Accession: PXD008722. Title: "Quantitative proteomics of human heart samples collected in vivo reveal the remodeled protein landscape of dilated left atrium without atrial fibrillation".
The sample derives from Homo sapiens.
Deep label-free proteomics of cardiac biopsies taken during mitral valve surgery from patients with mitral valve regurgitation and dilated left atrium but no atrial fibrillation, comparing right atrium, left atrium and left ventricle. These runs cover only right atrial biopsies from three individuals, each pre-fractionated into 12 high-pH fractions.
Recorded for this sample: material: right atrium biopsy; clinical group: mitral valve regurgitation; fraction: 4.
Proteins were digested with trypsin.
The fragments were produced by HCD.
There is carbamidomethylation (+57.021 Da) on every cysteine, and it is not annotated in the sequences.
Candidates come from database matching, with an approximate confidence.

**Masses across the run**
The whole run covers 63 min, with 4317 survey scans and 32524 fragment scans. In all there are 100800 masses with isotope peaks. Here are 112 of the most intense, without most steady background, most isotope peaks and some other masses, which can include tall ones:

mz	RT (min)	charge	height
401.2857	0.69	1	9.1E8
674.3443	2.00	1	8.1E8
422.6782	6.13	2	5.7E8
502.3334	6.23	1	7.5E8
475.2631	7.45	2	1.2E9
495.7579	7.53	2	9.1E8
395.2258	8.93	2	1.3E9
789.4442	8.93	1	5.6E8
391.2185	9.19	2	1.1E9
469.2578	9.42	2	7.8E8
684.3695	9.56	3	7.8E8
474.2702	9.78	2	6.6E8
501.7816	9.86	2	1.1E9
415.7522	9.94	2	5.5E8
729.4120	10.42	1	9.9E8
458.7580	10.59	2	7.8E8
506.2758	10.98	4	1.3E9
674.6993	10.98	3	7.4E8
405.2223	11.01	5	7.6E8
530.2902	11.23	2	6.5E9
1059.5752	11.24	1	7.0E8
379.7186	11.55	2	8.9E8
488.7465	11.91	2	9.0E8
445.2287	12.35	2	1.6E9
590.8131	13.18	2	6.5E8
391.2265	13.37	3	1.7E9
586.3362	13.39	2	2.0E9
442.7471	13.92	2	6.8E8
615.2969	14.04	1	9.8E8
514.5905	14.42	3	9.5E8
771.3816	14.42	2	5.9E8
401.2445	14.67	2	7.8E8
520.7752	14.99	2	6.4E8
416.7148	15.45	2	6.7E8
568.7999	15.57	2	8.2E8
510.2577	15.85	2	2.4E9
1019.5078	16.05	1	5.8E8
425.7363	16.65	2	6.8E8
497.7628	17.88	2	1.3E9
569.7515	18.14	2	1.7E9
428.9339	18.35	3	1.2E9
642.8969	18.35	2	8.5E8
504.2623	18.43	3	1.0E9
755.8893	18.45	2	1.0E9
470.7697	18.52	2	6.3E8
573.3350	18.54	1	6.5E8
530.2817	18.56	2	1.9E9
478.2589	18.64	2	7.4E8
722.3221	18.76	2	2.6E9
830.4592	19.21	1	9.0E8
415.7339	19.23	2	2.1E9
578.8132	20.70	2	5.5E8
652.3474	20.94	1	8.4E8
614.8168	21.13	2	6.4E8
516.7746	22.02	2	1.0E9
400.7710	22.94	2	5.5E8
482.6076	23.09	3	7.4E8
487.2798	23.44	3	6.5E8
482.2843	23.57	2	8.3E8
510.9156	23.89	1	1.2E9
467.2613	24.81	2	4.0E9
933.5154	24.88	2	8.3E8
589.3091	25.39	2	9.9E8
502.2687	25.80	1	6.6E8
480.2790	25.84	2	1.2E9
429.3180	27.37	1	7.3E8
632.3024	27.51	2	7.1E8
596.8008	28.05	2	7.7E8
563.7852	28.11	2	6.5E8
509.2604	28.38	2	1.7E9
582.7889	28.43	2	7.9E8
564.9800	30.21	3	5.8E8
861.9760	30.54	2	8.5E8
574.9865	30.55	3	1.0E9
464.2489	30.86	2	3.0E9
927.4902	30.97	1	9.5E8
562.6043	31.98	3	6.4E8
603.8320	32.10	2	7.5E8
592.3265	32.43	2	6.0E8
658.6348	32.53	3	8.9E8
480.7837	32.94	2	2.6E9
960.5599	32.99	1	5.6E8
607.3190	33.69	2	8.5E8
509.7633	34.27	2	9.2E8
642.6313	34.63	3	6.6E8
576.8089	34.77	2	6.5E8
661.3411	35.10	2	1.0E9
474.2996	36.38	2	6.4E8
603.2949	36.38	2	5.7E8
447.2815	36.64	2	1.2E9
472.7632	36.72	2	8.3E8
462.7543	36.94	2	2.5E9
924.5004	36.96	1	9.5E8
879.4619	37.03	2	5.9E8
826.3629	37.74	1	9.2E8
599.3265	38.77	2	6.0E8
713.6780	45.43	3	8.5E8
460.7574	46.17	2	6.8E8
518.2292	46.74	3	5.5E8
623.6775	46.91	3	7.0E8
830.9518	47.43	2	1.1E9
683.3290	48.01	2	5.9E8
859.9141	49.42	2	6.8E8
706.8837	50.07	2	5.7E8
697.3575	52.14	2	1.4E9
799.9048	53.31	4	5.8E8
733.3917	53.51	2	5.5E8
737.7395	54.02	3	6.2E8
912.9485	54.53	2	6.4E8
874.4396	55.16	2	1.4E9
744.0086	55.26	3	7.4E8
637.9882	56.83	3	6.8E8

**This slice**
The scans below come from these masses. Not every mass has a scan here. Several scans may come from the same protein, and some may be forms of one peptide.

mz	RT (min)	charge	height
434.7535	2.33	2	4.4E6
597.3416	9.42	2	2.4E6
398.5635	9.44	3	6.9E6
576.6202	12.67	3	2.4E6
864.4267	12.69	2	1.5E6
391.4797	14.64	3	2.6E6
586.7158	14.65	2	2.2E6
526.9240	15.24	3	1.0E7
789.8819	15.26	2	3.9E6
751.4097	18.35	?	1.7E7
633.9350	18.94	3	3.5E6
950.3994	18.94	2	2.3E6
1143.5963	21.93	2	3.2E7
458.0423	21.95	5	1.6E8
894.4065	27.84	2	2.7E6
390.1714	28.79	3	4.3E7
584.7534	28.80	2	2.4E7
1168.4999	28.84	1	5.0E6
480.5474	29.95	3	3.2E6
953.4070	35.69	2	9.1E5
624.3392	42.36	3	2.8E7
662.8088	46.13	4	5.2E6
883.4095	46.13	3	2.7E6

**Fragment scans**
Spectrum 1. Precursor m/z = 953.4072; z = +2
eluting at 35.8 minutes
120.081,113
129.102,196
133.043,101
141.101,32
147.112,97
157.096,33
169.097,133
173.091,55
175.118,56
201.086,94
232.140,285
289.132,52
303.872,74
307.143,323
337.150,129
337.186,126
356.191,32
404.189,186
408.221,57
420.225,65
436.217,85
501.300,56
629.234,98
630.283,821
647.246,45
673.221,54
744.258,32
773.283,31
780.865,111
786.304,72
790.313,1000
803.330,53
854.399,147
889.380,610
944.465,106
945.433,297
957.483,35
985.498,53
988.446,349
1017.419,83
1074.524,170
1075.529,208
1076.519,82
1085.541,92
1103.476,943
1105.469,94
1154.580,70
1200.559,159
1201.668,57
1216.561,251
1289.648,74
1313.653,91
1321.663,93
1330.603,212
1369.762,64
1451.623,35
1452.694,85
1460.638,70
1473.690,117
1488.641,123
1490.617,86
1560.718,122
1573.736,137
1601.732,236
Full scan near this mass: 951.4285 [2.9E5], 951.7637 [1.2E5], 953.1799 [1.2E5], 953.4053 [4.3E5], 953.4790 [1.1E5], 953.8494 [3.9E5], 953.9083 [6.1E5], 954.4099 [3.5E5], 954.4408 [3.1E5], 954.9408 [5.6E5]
Peak labels: 175.118 -> y1 | 232.140 -> y2 | 404.189 -> y4 | 630.283 -> y6 | 790.313 -> y7 | 889.380 -> y8 | 988.446 -> y9 | 1103.476 -> y10 | 1216.561 -> y11 | 1330.603 -> y12 | 1490.617 -> y13 | 157.096 -> b2 | 803.330 -> b8 | 1017.419 -> b10 | 773.283 -> y7-NH3 | 673.221 -> b7-NH3 | 786.304 -> b8-NH3 | 129.102 -> a2 | 133.043 -> C(cam) immonium
Peptide call: GVS[Formyl]GSCNIDVVCPEGDGR
Probability correct: 0.45
Lower-ranked matches: GVSGS[Formyl]CNIDVVCPEGDGR (0.45)
From: Protease 1 (P15636, Achromobacter lyticus), a common contaminant

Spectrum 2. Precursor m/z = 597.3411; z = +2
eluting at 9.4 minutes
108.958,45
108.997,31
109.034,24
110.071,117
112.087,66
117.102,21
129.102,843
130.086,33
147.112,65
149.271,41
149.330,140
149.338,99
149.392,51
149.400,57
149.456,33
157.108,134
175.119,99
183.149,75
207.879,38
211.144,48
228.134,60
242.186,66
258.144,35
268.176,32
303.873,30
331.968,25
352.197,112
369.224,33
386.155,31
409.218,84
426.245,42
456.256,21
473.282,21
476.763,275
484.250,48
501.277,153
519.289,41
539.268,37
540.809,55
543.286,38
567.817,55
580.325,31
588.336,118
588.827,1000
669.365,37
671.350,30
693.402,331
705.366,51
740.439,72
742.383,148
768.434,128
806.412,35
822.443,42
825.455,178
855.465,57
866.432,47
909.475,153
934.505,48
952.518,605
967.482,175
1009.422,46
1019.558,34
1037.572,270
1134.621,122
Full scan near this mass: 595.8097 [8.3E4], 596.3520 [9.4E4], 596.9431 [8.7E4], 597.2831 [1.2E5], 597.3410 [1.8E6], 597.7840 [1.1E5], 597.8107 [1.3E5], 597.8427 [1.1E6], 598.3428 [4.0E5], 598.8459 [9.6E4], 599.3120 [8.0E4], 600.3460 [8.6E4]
Peak labels: 175.119 -> y1 | 369.224 -> y3 | 426.245 -> y4 | 693.402 -> y7 | 822.443 -> y8 | 909.475 -> y9 | 1037.572 -> y10 | 519.289 -> y10++ | 501.277 -> b4 | 669.365 -> b6 | 768.434 -> b7 | 825.455 -> b8 | 1019.558 -> b10 | 157.108 -> y1-H2O | 352.197 -> y3-NH3 | 409.218 -> y4-NH3 | 268.176 -> b2-NH3 | 484.250 -> b4-NH3 | 473.282 -> a4 | 740.439 -> a7 | 588.336 -> parent-H2O++ | 588.827 -> parent-NH3++ | 228.134 -> int(AVG) | 112.087 -> R-NH3 immonium
Peptide call: RKSEPAVGPPR
Probability correct: 0.99
Lower-ranked matches: none found
From: Sorbin and SH3 domain-containing protein 2 (SORBS2, O94875)

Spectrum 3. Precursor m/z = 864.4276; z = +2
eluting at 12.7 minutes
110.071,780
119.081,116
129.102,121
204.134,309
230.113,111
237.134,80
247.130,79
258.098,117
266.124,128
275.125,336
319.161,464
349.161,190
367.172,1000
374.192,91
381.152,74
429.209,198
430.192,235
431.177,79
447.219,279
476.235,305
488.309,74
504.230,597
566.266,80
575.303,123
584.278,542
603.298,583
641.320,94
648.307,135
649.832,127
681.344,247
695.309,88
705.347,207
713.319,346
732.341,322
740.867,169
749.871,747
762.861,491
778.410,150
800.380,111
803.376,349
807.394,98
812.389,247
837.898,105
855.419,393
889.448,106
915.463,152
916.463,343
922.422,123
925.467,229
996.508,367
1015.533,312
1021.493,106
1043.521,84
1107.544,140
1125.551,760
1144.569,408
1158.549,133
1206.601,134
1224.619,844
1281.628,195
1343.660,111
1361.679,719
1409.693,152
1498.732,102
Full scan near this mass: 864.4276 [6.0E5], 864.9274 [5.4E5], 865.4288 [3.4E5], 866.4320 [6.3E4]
Peak labels: 204.134 -> y2 | 319.161 -> y3 | 447.219 -> y4 | 584.278 -> y5 | 713.319 -> y6 | 812.389 -> y7 | 925.467 -> y8 | 996.508 -> y9 | 1125.551 -> y10 | 1224.619 -> y11 | 1361.679 -> y12 | 681.344 -> y12++ | 1498.732 -> y13 | 749.871 -> y13++ | 230.113 -> b2 | 367.172 -> b3 | 504.230 -> b4 | 603.298 -> b5 | 732.341 -> b6 | 803.376 -> b7 | 916.463 -> b8 | 1015.533 -> b9 | 1144.569 -> b10 | 1281.628 -> b11 | 641.320 -> b11++ | 1409.693 -> b12 | 705.347 -> b12++ | 762.861 -> b13++ | 129.102 -> y1-H2O | 429.209 -> y4-H2O | 430.192 -> y4-NH3 | 695.309 -> y6-H2O | 1107.544 -> y10-H2O | 1206.601 -> y11-H2O | 1343.660 -> y12-H2O | 740.867 -> y13-H2O++ | 349.161 -> b3-H2O | 476.235 -> a4 | 575.303 -> a5 | 855.419 -> parent-H2O++ | 237.134 -> int(HV) | 247.130 -> int(HH-CO) | 266.124 -> int(QH) | 275.125 -> int(HH) | 374.192 -> int(HHV) | 381.152 -> int(HQN[Deamidated]) | 110.071 -> H immonium
Peptide call: TQHHVEALVEHQN[Deamidated]GK
Probability correct: 0.99
Lower-ranked matches: none found
From: Large ribosomal subunit protein uL18m (MRPL18, Q9H0U6)

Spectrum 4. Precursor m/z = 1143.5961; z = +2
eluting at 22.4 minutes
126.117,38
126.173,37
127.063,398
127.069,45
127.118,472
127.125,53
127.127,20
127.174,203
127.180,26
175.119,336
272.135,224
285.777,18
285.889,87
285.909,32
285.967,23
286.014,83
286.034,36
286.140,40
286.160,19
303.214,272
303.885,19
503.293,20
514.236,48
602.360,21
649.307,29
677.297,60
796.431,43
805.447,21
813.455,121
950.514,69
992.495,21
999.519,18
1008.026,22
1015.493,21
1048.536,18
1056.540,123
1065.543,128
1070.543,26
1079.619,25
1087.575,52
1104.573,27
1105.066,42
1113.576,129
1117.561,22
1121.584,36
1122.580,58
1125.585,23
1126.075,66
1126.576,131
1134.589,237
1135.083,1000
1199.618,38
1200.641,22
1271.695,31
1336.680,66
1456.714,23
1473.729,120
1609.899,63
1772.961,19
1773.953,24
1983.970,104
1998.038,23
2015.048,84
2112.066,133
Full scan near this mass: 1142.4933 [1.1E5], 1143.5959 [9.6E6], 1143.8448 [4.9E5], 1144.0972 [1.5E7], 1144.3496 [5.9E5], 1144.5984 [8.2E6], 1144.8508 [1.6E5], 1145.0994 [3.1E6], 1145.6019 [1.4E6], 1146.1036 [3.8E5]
Peak labels: 175.119 -> y1 | 303.214 -> y2 | 503.293 -> y4 | 602.360 -> y5 | 813.455 -> y7 | 950.514 -> y8 | 1087.575 -> y9 | 1271.695 -> y11 | 1609.899 -> y15 | 805.447 -> y15++ | 1772.961 -> y16 | 2015.048 -> y18 | 1008.026 -> y18++ | 1065.543 -> y19++ | 272.135 -> b2 | 514.236 -> b4 | 677.297 -> b5 | 1015.493 -> b9 | 1199.618 -> b11 | 1336.680 -> b12 | 1473.729 -> b13 | 1983.970 -> b18 | 992.495 -> b18++ | 2112.066 -> b19 | 1056.540 -> b19++ | 796.431 -> y7-NH3 | 1070.543 -> y9-NH3 | 1998.038 -> y18-NH3 | 999.519 -> y18-NH3++ | 1456.714 -> b13-NH3 | 649.307 -> a5 | 1134.589 -> parent-H2O++ | 1135.083 -> parent-NH3++ | 1773.953 -> y16 isotope
Peptide call: RDQNYPGAIAIHHPNVAEKR
Probability correct: 0.99
Lower-ranked matches: none found
From: Protease 1 (P15636, Achromobacter lyticus), a common contaminant

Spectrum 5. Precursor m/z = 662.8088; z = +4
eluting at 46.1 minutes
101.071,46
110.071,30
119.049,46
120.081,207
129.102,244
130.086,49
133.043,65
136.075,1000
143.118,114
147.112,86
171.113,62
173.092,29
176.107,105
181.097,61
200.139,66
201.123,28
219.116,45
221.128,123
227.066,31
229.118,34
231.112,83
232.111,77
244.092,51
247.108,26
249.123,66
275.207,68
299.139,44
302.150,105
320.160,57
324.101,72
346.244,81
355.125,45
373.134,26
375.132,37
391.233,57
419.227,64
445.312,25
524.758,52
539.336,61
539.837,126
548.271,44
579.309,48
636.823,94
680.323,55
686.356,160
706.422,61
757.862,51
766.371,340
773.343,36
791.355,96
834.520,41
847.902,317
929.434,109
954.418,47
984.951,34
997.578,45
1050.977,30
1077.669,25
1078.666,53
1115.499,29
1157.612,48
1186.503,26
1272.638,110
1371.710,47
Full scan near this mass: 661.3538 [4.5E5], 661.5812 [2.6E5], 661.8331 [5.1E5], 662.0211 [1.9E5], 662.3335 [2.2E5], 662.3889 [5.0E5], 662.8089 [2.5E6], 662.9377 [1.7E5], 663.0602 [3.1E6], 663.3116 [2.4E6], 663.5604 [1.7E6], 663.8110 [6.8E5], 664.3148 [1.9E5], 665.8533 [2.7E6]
Peak labels: 147.112 -> y1 | 275.207 -> y2 | 346.244 -> y3 | 445.312 -> y4 | 706.422 -> y6 | 834.520 -> y7 | 997.578 -> y8 | 1157.612 -> y9 | 579.309 -> y9++ | 1272.638 -> y10 | 636.823 -> y10++ | 1371.710 -> y11 | 686.356 -> y11++ | 766.371 -> y12++ | 847.902 -> y13++ | 929.434 -> y14++ | 1050.977 -> y16++ | 1115.499 -> y17++ | 249.123 -> b2 | 320.160 -> b3 | 419.227 -> b4 | 548.271 -> b5 | 791.355 -> b7 | 954.418 -> b8 | 129.102 -> y1-H2O | 130.086 -> y1-NH3 | 757.862 -> y12-NH3++ | 984.951 -> y15-NH3++ | 231.112 -> b2-H2O | 302.150 -> b3-H2O | 773.343 -> b7-H2O | 221.128 -> a2 | 391.233 -> a4 | 143.118 -> int(AV-CO) | 171.113 -> int(AV) | 173.092 -> int(TA) | 200.139 -> int(AK) | 201.123 -> int(VE-CO) | 229.118 -> int(VE) | 244.092 -> int(DQ) | 324.101 -> int(YC) | 355.125 -> int(EDQ-H2O) | 373.134 -> int(EDQ) | 375.132 -> int(CVD) | 101.071 -> Q immonium | 120.081 -> F immonium | 133.043 -> C(cam) immonium | 136.075 -> Y immonium
Peptide call: FTAVEDQYYCVDCYKNFVAKK
Probability correct: 0.99
Lower-ranked matches: none found
From: Isoform 5 of Four and a half LIM domains protein 1 (FHL1, Q13642-5) (or a close relative)

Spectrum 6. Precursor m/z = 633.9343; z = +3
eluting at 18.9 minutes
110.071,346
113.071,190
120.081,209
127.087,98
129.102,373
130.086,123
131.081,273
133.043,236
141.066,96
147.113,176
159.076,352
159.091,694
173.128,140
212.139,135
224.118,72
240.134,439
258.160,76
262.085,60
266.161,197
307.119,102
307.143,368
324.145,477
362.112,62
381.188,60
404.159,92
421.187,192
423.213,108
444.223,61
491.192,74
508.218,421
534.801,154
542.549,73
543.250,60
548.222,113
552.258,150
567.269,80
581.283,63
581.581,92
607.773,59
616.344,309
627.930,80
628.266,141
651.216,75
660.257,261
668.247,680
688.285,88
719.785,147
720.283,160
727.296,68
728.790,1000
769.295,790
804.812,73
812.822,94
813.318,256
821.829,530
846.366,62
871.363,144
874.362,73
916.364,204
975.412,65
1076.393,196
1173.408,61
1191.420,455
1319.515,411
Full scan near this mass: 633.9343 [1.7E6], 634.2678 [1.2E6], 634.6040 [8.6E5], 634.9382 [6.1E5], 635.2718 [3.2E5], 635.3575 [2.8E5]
Peak labels: 147.113 -> y1 | 307.143 -> y2 | 421.187 -> y3 | 508.218 -> y4 | 668.247 -> y5 | 769.295 -> y6 | 916.364 -> y7 | 1076.393 -> y8 | 1191.420 -> y9 | 1319.515 -> y10 | 660.257 -> y10++ | 728.790 -> y11++ | 821.829 -> y12++ | 548.222 -> y12+++ | 871.363 -> y13++ | 159.076 -> b2 | 444.223 -> b4 | 581.283 -> b5 | 129.102 -> y1-H2O | 130.086 -> y1-NH3 | 404.159 -> y3-NH3 | 491.192 -> y4-NH3 | 651.216 -> y5-NH3 | 1173.408 -> y9-H2O | 719.785 -> y11-H2O++ | 720.283 -> y11-NH3++ | 812.822 -> y12-H2O++ | 813.318 -> y12-NH3++ | 141.066 -> b2-H2O | 240.134 -> b3-H2O | 607.773 -> b10-H2O++ | 688.285 -> b11-NH3++ | 131.081 -> a2 | 627.930 -> parent-H2O+++ | 262.085 -> int(TC) | 266.161 -> int(HK) | 324.145 -> int(WH) | 362.112 -> int(CSN) | 381.188 -> int(HKD) | 423.213 -> int(VWH) | 567.269 -> int(WHKD) | 110.071 -> H immonium | 120.081 -> F immonium | 133.043 -> C(cam) immonium | 159.091 -> W immonium | 628.266 -> parent-H2O+++ isotope
Peptide call: GTVWHKDCFTCSNCK
Probability correct: 0.99
Lower-ranked matches: none found
From: Isoform 5 of Four and a half LIM domains protein 1 (FHL1, Q13642-5) (or a close relative)

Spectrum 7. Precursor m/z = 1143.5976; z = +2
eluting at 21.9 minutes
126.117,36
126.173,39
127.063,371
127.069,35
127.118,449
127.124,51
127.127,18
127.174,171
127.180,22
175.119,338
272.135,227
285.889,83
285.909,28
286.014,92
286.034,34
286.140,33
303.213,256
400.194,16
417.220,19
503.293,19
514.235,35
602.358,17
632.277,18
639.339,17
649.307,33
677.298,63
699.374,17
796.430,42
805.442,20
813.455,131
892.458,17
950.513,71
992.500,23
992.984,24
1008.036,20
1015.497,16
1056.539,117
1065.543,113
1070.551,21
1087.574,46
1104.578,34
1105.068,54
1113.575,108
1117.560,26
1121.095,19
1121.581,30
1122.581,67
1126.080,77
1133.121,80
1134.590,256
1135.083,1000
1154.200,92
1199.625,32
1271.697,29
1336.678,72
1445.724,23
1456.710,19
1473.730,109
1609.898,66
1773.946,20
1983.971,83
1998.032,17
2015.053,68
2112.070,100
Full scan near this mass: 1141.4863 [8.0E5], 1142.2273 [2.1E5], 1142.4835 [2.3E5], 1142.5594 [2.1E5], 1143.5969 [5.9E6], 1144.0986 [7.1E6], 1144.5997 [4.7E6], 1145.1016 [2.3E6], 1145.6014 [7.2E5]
Same precursor as scan 4. The peaks in common include scan 4's y8, y9, y11, y15, y15++, y18, y18++ and y19++.
Peak labels: 175.119 -> y1 | 303.213 -> y2 | 503.293 -> y4 | 602.358 -> y5 | 813.455 -> y7 | 950.513 -> y8 | 1087.574 -> y9 | 1271.697 -> y11 | 1609.898 -> y15 | 805.442 -> y15++ | 2015.053 -> y18 | 1008.036 -> y18++ | 1065.543 -> y19++ | 272.135 -> b2 | 400.194 -> b3 | 514.235 -> b4 | 677.298 -> b5 | 1015.497 -> b9 | 1199.625 -> b11 | 1336.678 -> b12 | 1473.730 -> b13 | 892.458 -> b16++ | 1983.971 -> b18 | 992.500 -> b18++ | 2112.070 -> b19 | 1056.539 -> b19++ | 699.374 -> y6-NH3 | 796.430 -> y7-NH3 | 1070.551 -> y9-NH3 | 1998.032 -> y18-NH3 | 1456.710 -> b13-NH3 | 649.307 -> a5 | 1134.590 -> parent-H2O++ | 1135.083 -> parent-NH3++
Peptide call: RDQNYPGAIAIHHPNVAEKR
Probability correct: 0.99
Lower-ranked matches: none found
From: Protease 1 (P15636, Achromobacter lyticus), a common contaminant

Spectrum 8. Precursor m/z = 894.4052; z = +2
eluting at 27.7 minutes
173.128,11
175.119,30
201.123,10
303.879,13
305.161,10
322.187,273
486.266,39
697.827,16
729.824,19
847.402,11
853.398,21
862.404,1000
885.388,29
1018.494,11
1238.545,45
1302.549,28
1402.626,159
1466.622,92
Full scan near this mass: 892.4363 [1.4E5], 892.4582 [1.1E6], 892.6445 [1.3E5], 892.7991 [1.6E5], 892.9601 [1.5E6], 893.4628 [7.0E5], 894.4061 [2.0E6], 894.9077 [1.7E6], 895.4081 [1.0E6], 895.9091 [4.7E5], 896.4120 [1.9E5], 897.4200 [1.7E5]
Peak labels: 175.119 -> y1 | 322.187 -> y2 | 1302.549 -> y12 | 729.824 -> y13++ | 201.123 -> b2 | 486.266 -> b4 | 1466.622 -> b14 | 305.161 -> y2-NH3 | 1238.545 -> y12-CH4SO | 697.827 -> y13-CH4SO++ | 1402.626 -> b14-CH4SO | 173.128 -> a2 | 862.404 -> parent-CH4SO++
Peptide call: SLERPMSSASM[Oxidation]ASDFR
Probability correct: 0.50
Lower-ranked matches: SLERPM[Oxidation]SSASMASDFR (0.40)
From: Sorbin and SH3 domain-containing protein 2 (SORBS2, O94875)

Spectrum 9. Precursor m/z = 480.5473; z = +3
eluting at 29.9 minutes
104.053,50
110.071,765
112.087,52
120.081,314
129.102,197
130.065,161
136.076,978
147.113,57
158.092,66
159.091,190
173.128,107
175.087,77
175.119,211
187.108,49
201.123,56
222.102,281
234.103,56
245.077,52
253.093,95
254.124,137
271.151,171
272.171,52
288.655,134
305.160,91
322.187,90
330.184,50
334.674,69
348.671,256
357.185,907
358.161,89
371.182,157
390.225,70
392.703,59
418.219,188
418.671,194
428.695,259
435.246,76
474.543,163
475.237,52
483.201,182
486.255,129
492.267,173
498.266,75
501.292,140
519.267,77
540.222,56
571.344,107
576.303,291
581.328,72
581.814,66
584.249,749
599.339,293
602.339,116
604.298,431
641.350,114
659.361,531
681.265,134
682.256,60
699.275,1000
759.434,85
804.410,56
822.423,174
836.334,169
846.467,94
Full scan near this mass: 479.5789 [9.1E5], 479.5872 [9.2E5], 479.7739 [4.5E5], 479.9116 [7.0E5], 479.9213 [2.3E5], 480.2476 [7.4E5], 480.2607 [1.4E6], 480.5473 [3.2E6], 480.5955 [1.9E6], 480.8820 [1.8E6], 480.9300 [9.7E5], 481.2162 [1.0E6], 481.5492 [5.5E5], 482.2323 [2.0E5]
Peak labels: -
Peptide call: unidentified

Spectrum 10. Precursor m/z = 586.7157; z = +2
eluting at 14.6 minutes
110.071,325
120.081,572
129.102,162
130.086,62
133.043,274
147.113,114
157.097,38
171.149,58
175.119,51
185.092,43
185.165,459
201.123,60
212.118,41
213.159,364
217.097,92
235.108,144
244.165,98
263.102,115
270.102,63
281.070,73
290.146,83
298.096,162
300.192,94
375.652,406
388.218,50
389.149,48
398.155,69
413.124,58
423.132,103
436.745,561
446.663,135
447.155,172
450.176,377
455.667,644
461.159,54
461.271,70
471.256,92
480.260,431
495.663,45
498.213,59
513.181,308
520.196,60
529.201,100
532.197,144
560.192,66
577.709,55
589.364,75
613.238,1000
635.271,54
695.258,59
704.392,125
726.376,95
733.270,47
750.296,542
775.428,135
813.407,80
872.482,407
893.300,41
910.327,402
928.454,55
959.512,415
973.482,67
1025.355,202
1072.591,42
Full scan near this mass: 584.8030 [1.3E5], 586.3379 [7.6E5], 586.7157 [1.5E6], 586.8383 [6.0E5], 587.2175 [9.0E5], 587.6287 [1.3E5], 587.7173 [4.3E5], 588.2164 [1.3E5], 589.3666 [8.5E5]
Peak labels: 290.146 -> y2 | 450.176 -> y3 | 613.238 -> y4 | 750.296 -> y5 | 375.652 -> y5++ | 910.327 -> y6 | 455.667 -> y6++ | 1025.355 -> y7 | 513.181 -> y7++ | 263.102 -> b2 | 423.132 -> b3 | 560.192 -> b4 | 520.196 -> b7++ | 733.270 -> y5-NH3 | 893.300 -> y6-NH3 | 446.663 -> y6-H2O++ | 447.155 -> y6-NH3++ | 235.108 -> a2 | 532.197 -> a4 | 577.709 -> parent-H2O++ | 270.102 -> int(CH-CO) | 298.096 -> int(CH) | 413.124 -> int(DCH) | 461.159 -> int(CHY) | 110.071 -> H immonium | 120.081 -> F immonium | 133.043 -> C(cam) immonium
Peptide call: FDCHYCRD
Probability correct: 0.99
Lower-ranked matches: none found
From: Isoform 5 of Four and a half LIM domains protein 1 (FHL1, Q13642-5) (or a close relative)

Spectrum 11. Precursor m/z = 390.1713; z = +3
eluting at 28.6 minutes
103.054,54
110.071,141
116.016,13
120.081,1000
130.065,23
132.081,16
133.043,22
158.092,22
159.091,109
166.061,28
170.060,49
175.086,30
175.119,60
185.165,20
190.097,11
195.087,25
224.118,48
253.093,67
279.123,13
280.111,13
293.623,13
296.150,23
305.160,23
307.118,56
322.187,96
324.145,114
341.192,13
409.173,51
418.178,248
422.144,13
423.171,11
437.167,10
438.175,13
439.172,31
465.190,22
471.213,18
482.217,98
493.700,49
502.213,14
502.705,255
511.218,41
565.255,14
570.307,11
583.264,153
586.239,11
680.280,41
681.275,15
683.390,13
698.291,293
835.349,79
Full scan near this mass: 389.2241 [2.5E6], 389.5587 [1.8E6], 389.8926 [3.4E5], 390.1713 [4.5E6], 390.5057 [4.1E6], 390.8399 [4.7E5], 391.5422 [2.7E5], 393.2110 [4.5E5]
Peak labels: 175.119 -> y1 | 322.187 -> y2 | 482.217 -> y3 | 583.264 -> y4 | 698.291 -> y5 | 835.349 -> y6 | 418.178 -> y6++ | 279.123 -> y6+++ | 511.218 -> y7++ | 471.213 -> b3 | 586.239 -> b4 | 293.623 -> b4++ | 158.092 -> y1-NH3 | 305.160 -> y2-NH3 | 465.190 -> y3-NH3 | 565.255 -> y4-H2O | 680.280 -> y5-H2O | 409.173 -> y6-H2O++ | 502.213 -> y7-H2O++ | 502.705 -> y7-NH3++ | 253.093 -> int(HD) | 296.150 -> int(WH-CO) | 324.145 -> int(WH) | 439.172 -> int(WHD) | 110.071 -> H immonium | 120.081 -> F immonium | 133.043 -> C(cam) immonium | 159.091 -> W immonium
Peptide call: FWHDTCFR
Probability correct: 0.99
Lower-ranked matches: none found
From: Isoform 5 of Four and a half LIM domains protein 1 (FHL1, Q13642-5) (or a close relative)

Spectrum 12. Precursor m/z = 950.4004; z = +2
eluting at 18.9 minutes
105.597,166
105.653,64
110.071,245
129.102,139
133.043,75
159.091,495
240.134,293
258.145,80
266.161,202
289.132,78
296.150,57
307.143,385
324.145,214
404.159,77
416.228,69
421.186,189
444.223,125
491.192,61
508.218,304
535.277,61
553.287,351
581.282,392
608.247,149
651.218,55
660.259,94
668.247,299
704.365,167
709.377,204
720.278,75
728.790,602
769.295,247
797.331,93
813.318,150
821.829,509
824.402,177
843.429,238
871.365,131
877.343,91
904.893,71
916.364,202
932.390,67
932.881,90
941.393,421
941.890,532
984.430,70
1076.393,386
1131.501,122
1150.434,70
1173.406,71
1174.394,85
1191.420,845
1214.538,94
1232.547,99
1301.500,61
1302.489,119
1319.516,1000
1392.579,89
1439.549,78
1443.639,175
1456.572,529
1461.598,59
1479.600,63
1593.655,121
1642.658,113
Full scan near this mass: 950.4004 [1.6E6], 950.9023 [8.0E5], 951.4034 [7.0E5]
Same neutral mass as scan 6, at another charge and at about the same time. Recurring here: that scan's y7, y8, y9, y10, y10++, y11++, y12++ and y13++.
Peak labels: 307.143 -> y2 | 421.186 -> y3 | 508.218 -> y4 | 668.247 -> y5 | 769.295 -> y6 | 916.364 -> y7 | 1076.393 -> y8 | 1191.420 -> y9 | 1319.516 -> y10 | 660.259 -> y10++ | 1456.572 -> y11 | 728.790 -> y11++ | 1642.658 -> y12 | 821.829 -> y12++ | 871.365 -> y13++ | 258.145 -> b3 | 444.223 -> b4 | 581.282 -> b5 | 709.377 -> b6 | 824.402 -> b7 | 984.430 -> b8 | 1131.501 -> b9 | 1232.547 -> b10 | 1392.579 -> b11 | 1479.600 -> b12 | 1593.655 -> b13 | 797.331 -> b13++ | 877.343 -> b14++ | 129.102 -> y1-H2O | 289.132 -> y2-H2O | 404.159 -> y3-NH3 | 491.192 -> y4-NH3 | 651.218 -> y5-NH3 | 1173.406 -> y9-H2O | 1174.394 -> y9-NH3 | 1301.500 -> y10-H2O | 1302.489 -> y10-NH3 | 1439.549 -> y11-NH3 | 720.278 -> y11-NH3++ | 813.318 -> y12-NH3++ | 240.134 -> b3-H2O | 1214.538 -> b10-H2O | 1461.598 -> b12-H2O | 416.228 -> a4 | 553.287 -> a5 | 941.393 -> parent-H2O++ | 941.890 -> parent-NH3++ | 266.161 -> int(HK) | 296.150 -> int(WH-CO) | 324.145 -> int(WH) | 110.071 -> H immonium | 133.043 -> C(cam) immonium | 159.091 -> W immonium
Peptide call: GTVWHKDCFTCSNCK
Probability correct: 0.99
Lower-ranked matches: none found
From: Isoform 5 of Four and a half LIM domains protein 1 (FHL1, Q13642-5) (or a close relative)

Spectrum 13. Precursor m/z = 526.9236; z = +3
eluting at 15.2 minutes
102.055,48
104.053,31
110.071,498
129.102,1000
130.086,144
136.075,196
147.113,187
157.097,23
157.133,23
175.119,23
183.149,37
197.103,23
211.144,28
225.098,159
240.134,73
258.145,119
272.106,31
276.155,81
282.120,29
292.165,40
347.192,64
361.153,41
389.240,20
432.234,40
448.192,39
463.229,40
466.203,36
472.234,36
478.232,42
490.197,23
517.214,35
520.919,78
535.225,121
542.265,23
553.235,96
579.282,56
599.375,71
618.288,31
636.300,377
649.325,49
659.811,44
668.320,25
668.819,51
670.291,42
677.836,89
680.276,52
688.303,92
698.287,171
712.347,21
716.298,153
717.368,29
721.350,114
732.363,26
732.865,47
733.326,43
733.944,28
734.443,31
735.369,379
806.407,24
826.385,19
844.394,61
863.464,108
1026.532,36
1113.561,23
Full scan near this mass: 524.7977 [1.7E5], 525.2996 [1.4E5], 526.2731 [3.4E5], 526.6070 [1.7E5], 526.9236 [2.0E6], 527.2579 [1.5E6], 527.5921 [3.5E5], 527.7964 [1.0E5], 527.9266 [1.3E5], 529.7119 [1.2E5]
Peak labels: 147.113 -> y1 | 276.155 -> y2 | 347.192 -> y3 | 478.232 -> y4 | 579.282 -> y5 | 636.300 -> y6 | 735.369 -> y7 | 863.464 -> y8 | 432.234 -> y8++ | 1026.532 -> y9 | 1113.561 -> y10 | 649.325 -> y12++ | 677.836 -> y13++ | 721.350 -> y14++ | 225.098 -> b2 | 282.120 -> b3 | 466.203 -> b5 | 553.235 -> b6 | 716.298 -> b7 | 844.394 -> b8 | 472.234 -> b9++ | 129.102 -> y1-H2O | 130.086 -> y1-NH3 | 258.145 -> y2-H2O | 618.288 -> y6-H2O | 712.347 -> y14-H2O++ | 448.192 -> b5-H2O | 535.225 -> b6-H2O | 698.287 -> b7-H2O | 826.385 -> b8-H2O | 463.229 -> b9-H2O++ | 542.265 -> b11-H2O++ | 197.103 -> a2 | 688.303 -> a7 | 520.919 -> parent-H2O+++ | 157.097 -> int(VG) | 292.165 -> int(YK) | 361.153 -> int(GTMA) | 102.055 -> E immonium | 104.053 -> M immonium | 110.071 -> H immonium | 136.075 -> Y immonium
Peptide call: HSGPSSYKVGTMAEK
Probability correct: 0.99
Lower-ranked matches: none found
From: Isoform 5 of Four and a half LIM domains protein 1 (FHL1, Q13642-5)

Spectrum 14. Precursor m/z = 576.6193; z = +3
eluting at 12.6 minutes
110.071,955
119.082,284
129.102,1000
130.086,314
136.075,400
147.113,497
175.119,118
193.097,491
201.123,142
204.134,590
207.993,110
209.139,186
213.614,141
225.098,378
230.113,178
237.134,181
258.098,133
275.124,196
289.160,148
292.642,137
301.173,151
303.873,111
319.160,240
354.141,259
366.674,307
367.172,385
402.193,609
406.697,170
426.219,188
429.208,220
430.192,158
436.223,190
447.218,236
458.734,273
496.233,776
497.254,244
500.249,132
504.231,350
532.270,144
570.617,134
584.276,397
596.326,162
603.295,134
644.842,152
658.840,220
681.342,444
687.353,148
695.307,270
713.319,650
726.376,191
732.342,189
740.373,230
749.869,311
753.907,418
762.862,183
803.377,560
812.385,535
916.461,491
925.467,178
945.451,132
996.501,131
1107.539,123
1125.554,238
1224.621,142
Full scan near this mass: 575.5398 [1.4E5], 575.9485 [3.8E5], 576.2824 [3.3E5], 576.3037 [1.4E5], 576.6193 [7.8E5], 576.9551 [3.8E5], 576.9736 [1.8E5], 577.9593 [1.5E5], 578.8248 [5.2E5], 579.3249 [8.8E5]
The same neutral mass as scan 3, in a different charge state and at about the same time. Shared peaks include scan 3's y6, y7, y8, y9, y10, y11, y12++ and y13++.
Peak labels: 147.113 -> y1 | 204.134 -> y2 | 319.160 -> y3 | 447.218 -> y4 | 584.276 -> y5 | 292.642 -> y5++ | 713.319 -> y6 | 812.385 -> y7 | 406.697 -> y7++ | 925.467 -> y8 | 996.501 -> y9 | 1125.554 -> y10 | 1224.621 -> y11 | 681.342 -> y12++ | 749.869 -> y13++ | 500.249 -> y13+++ | 230.113 -> b2 | 367.172 -> b3 | 504.231 -> b4 | 603.295 -> b5 | 732.342 -> b6 | 366.674 -> b6++ | 803.377 -> b7 | 402.193 -> b7++ | 916.461 -> b8 | 458.734 -> b8++ | 762.862 -> b13++ | 129.102 -> y1-H2O | 130.086 -> y1-NH3 | 429.208 -> y4-H2O | 430.192 -> y4-NH3 | 695.307 -> y6-H2O | 1107.539 -> y10-H2O | 570.617 -> parent-H2O+++ | 209.139 -> int(HV-CO) | 237.134 -> int(HV) | 275.124 -> int(HH) | 110.071 -> H immonium
Peptide call: TQHHVEALVEHQN[Deamidated]GK
Probability correct: 0.99
Lower-ranked matches: none found
From: Large ribosomal subunit protein uL18m (MRPL18, Q9H0U6)

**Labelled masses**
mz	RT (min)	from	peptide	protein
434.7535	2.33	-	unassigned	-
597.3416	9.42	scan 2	RKSEPAVGPPR	SORBS2
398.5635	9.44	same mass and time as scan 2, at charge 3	RKSEPAVGPPR	SORBS2
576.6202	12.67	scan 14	TQHHVEALVEHQN[Deamidated]GK	MRPL18
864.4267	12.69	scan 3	TQHHVEALVEHQN[Deamidated]GK	MRPL18
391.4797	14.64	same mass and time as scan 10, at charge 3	FDCHYCRD	FHL1 (or a close relative)
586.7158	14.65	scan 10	FDCHYCRD	FHL1 (or a close relative)
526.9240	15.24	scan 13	HSGPSSYKVGTMAEK	FHL1
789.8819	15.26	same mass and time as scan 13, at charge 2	HSGPSSYKVGTMAEK	FHL1
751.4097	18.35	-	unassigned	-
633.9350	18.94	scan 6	GTVWHKDCFTCSNCK	FHL1 (or a close relative)
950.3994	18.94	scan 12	GTVWHKDCFTCSNCK	FHL1 (or a close relative)
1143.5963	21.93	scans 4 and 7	RDQNYPGAIAIHHPNVAEKR	Protease 1 (P15636) of Achromobacter lyticus, a contaminant
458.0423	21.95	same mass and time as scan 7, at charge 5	RDQNYPGAIAIHHPNVAEKR	Protease 1 (P15636) of Achromobacter lyticus, a contaminant
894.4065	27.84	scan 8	SLERPMSSASM[Oxidation]ASDFR (site uncertain)	SORBS2
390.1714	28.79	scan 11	FWHDTCFR	FHL1 (or a close relative)
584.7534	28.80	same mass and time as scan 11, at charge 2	FWHDTCFR	FHL1 (or a close relative)
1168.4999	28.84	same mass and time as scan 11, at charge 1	FWHDTCFR	FHL1 (or a close relative)
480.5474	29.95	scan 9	unassigned	-
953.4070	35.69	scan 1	GVS[Formyl]GSCNIDVVCPEGDGR (site uncertain)	Protease 1 (P15636) of Achromobacter lyticus, a contaminant
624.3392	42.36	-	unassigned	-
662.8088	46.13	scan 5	FTAVEDQYYCVDCYKNFVAKK	FHL1 (or a close relative)
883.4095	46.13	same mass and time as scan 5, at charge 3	FTAVEDQYYCVDCYKNFVAKK	FHL1 (or a close relative)

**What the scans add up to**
- Scans 1, 4 and 7: 2 peptides of Protease 1 (P15636, Achromobacter lyticus), a common contaminant. These scans cover residues 206-223 and 342-361 of its 653 residues.
- Scans 2 and 8: 2 peptides of Sorbin and SH3 domain-containing protein 2 (SORBS2, O94875). These scans cover residues 239-254 and 257-267 of its 1100 residues.
- Scans 5, 6, 10, 11, 12 and 13: 5 peptides of Isoform 5 of Four and a half LIM domains protein 1 (FHL1, Q13642-5). These scans cover residues 6-28, 76-83, 135-149 and 216-236 of its 296 residues. 4 of the peptides could also come from a close relative.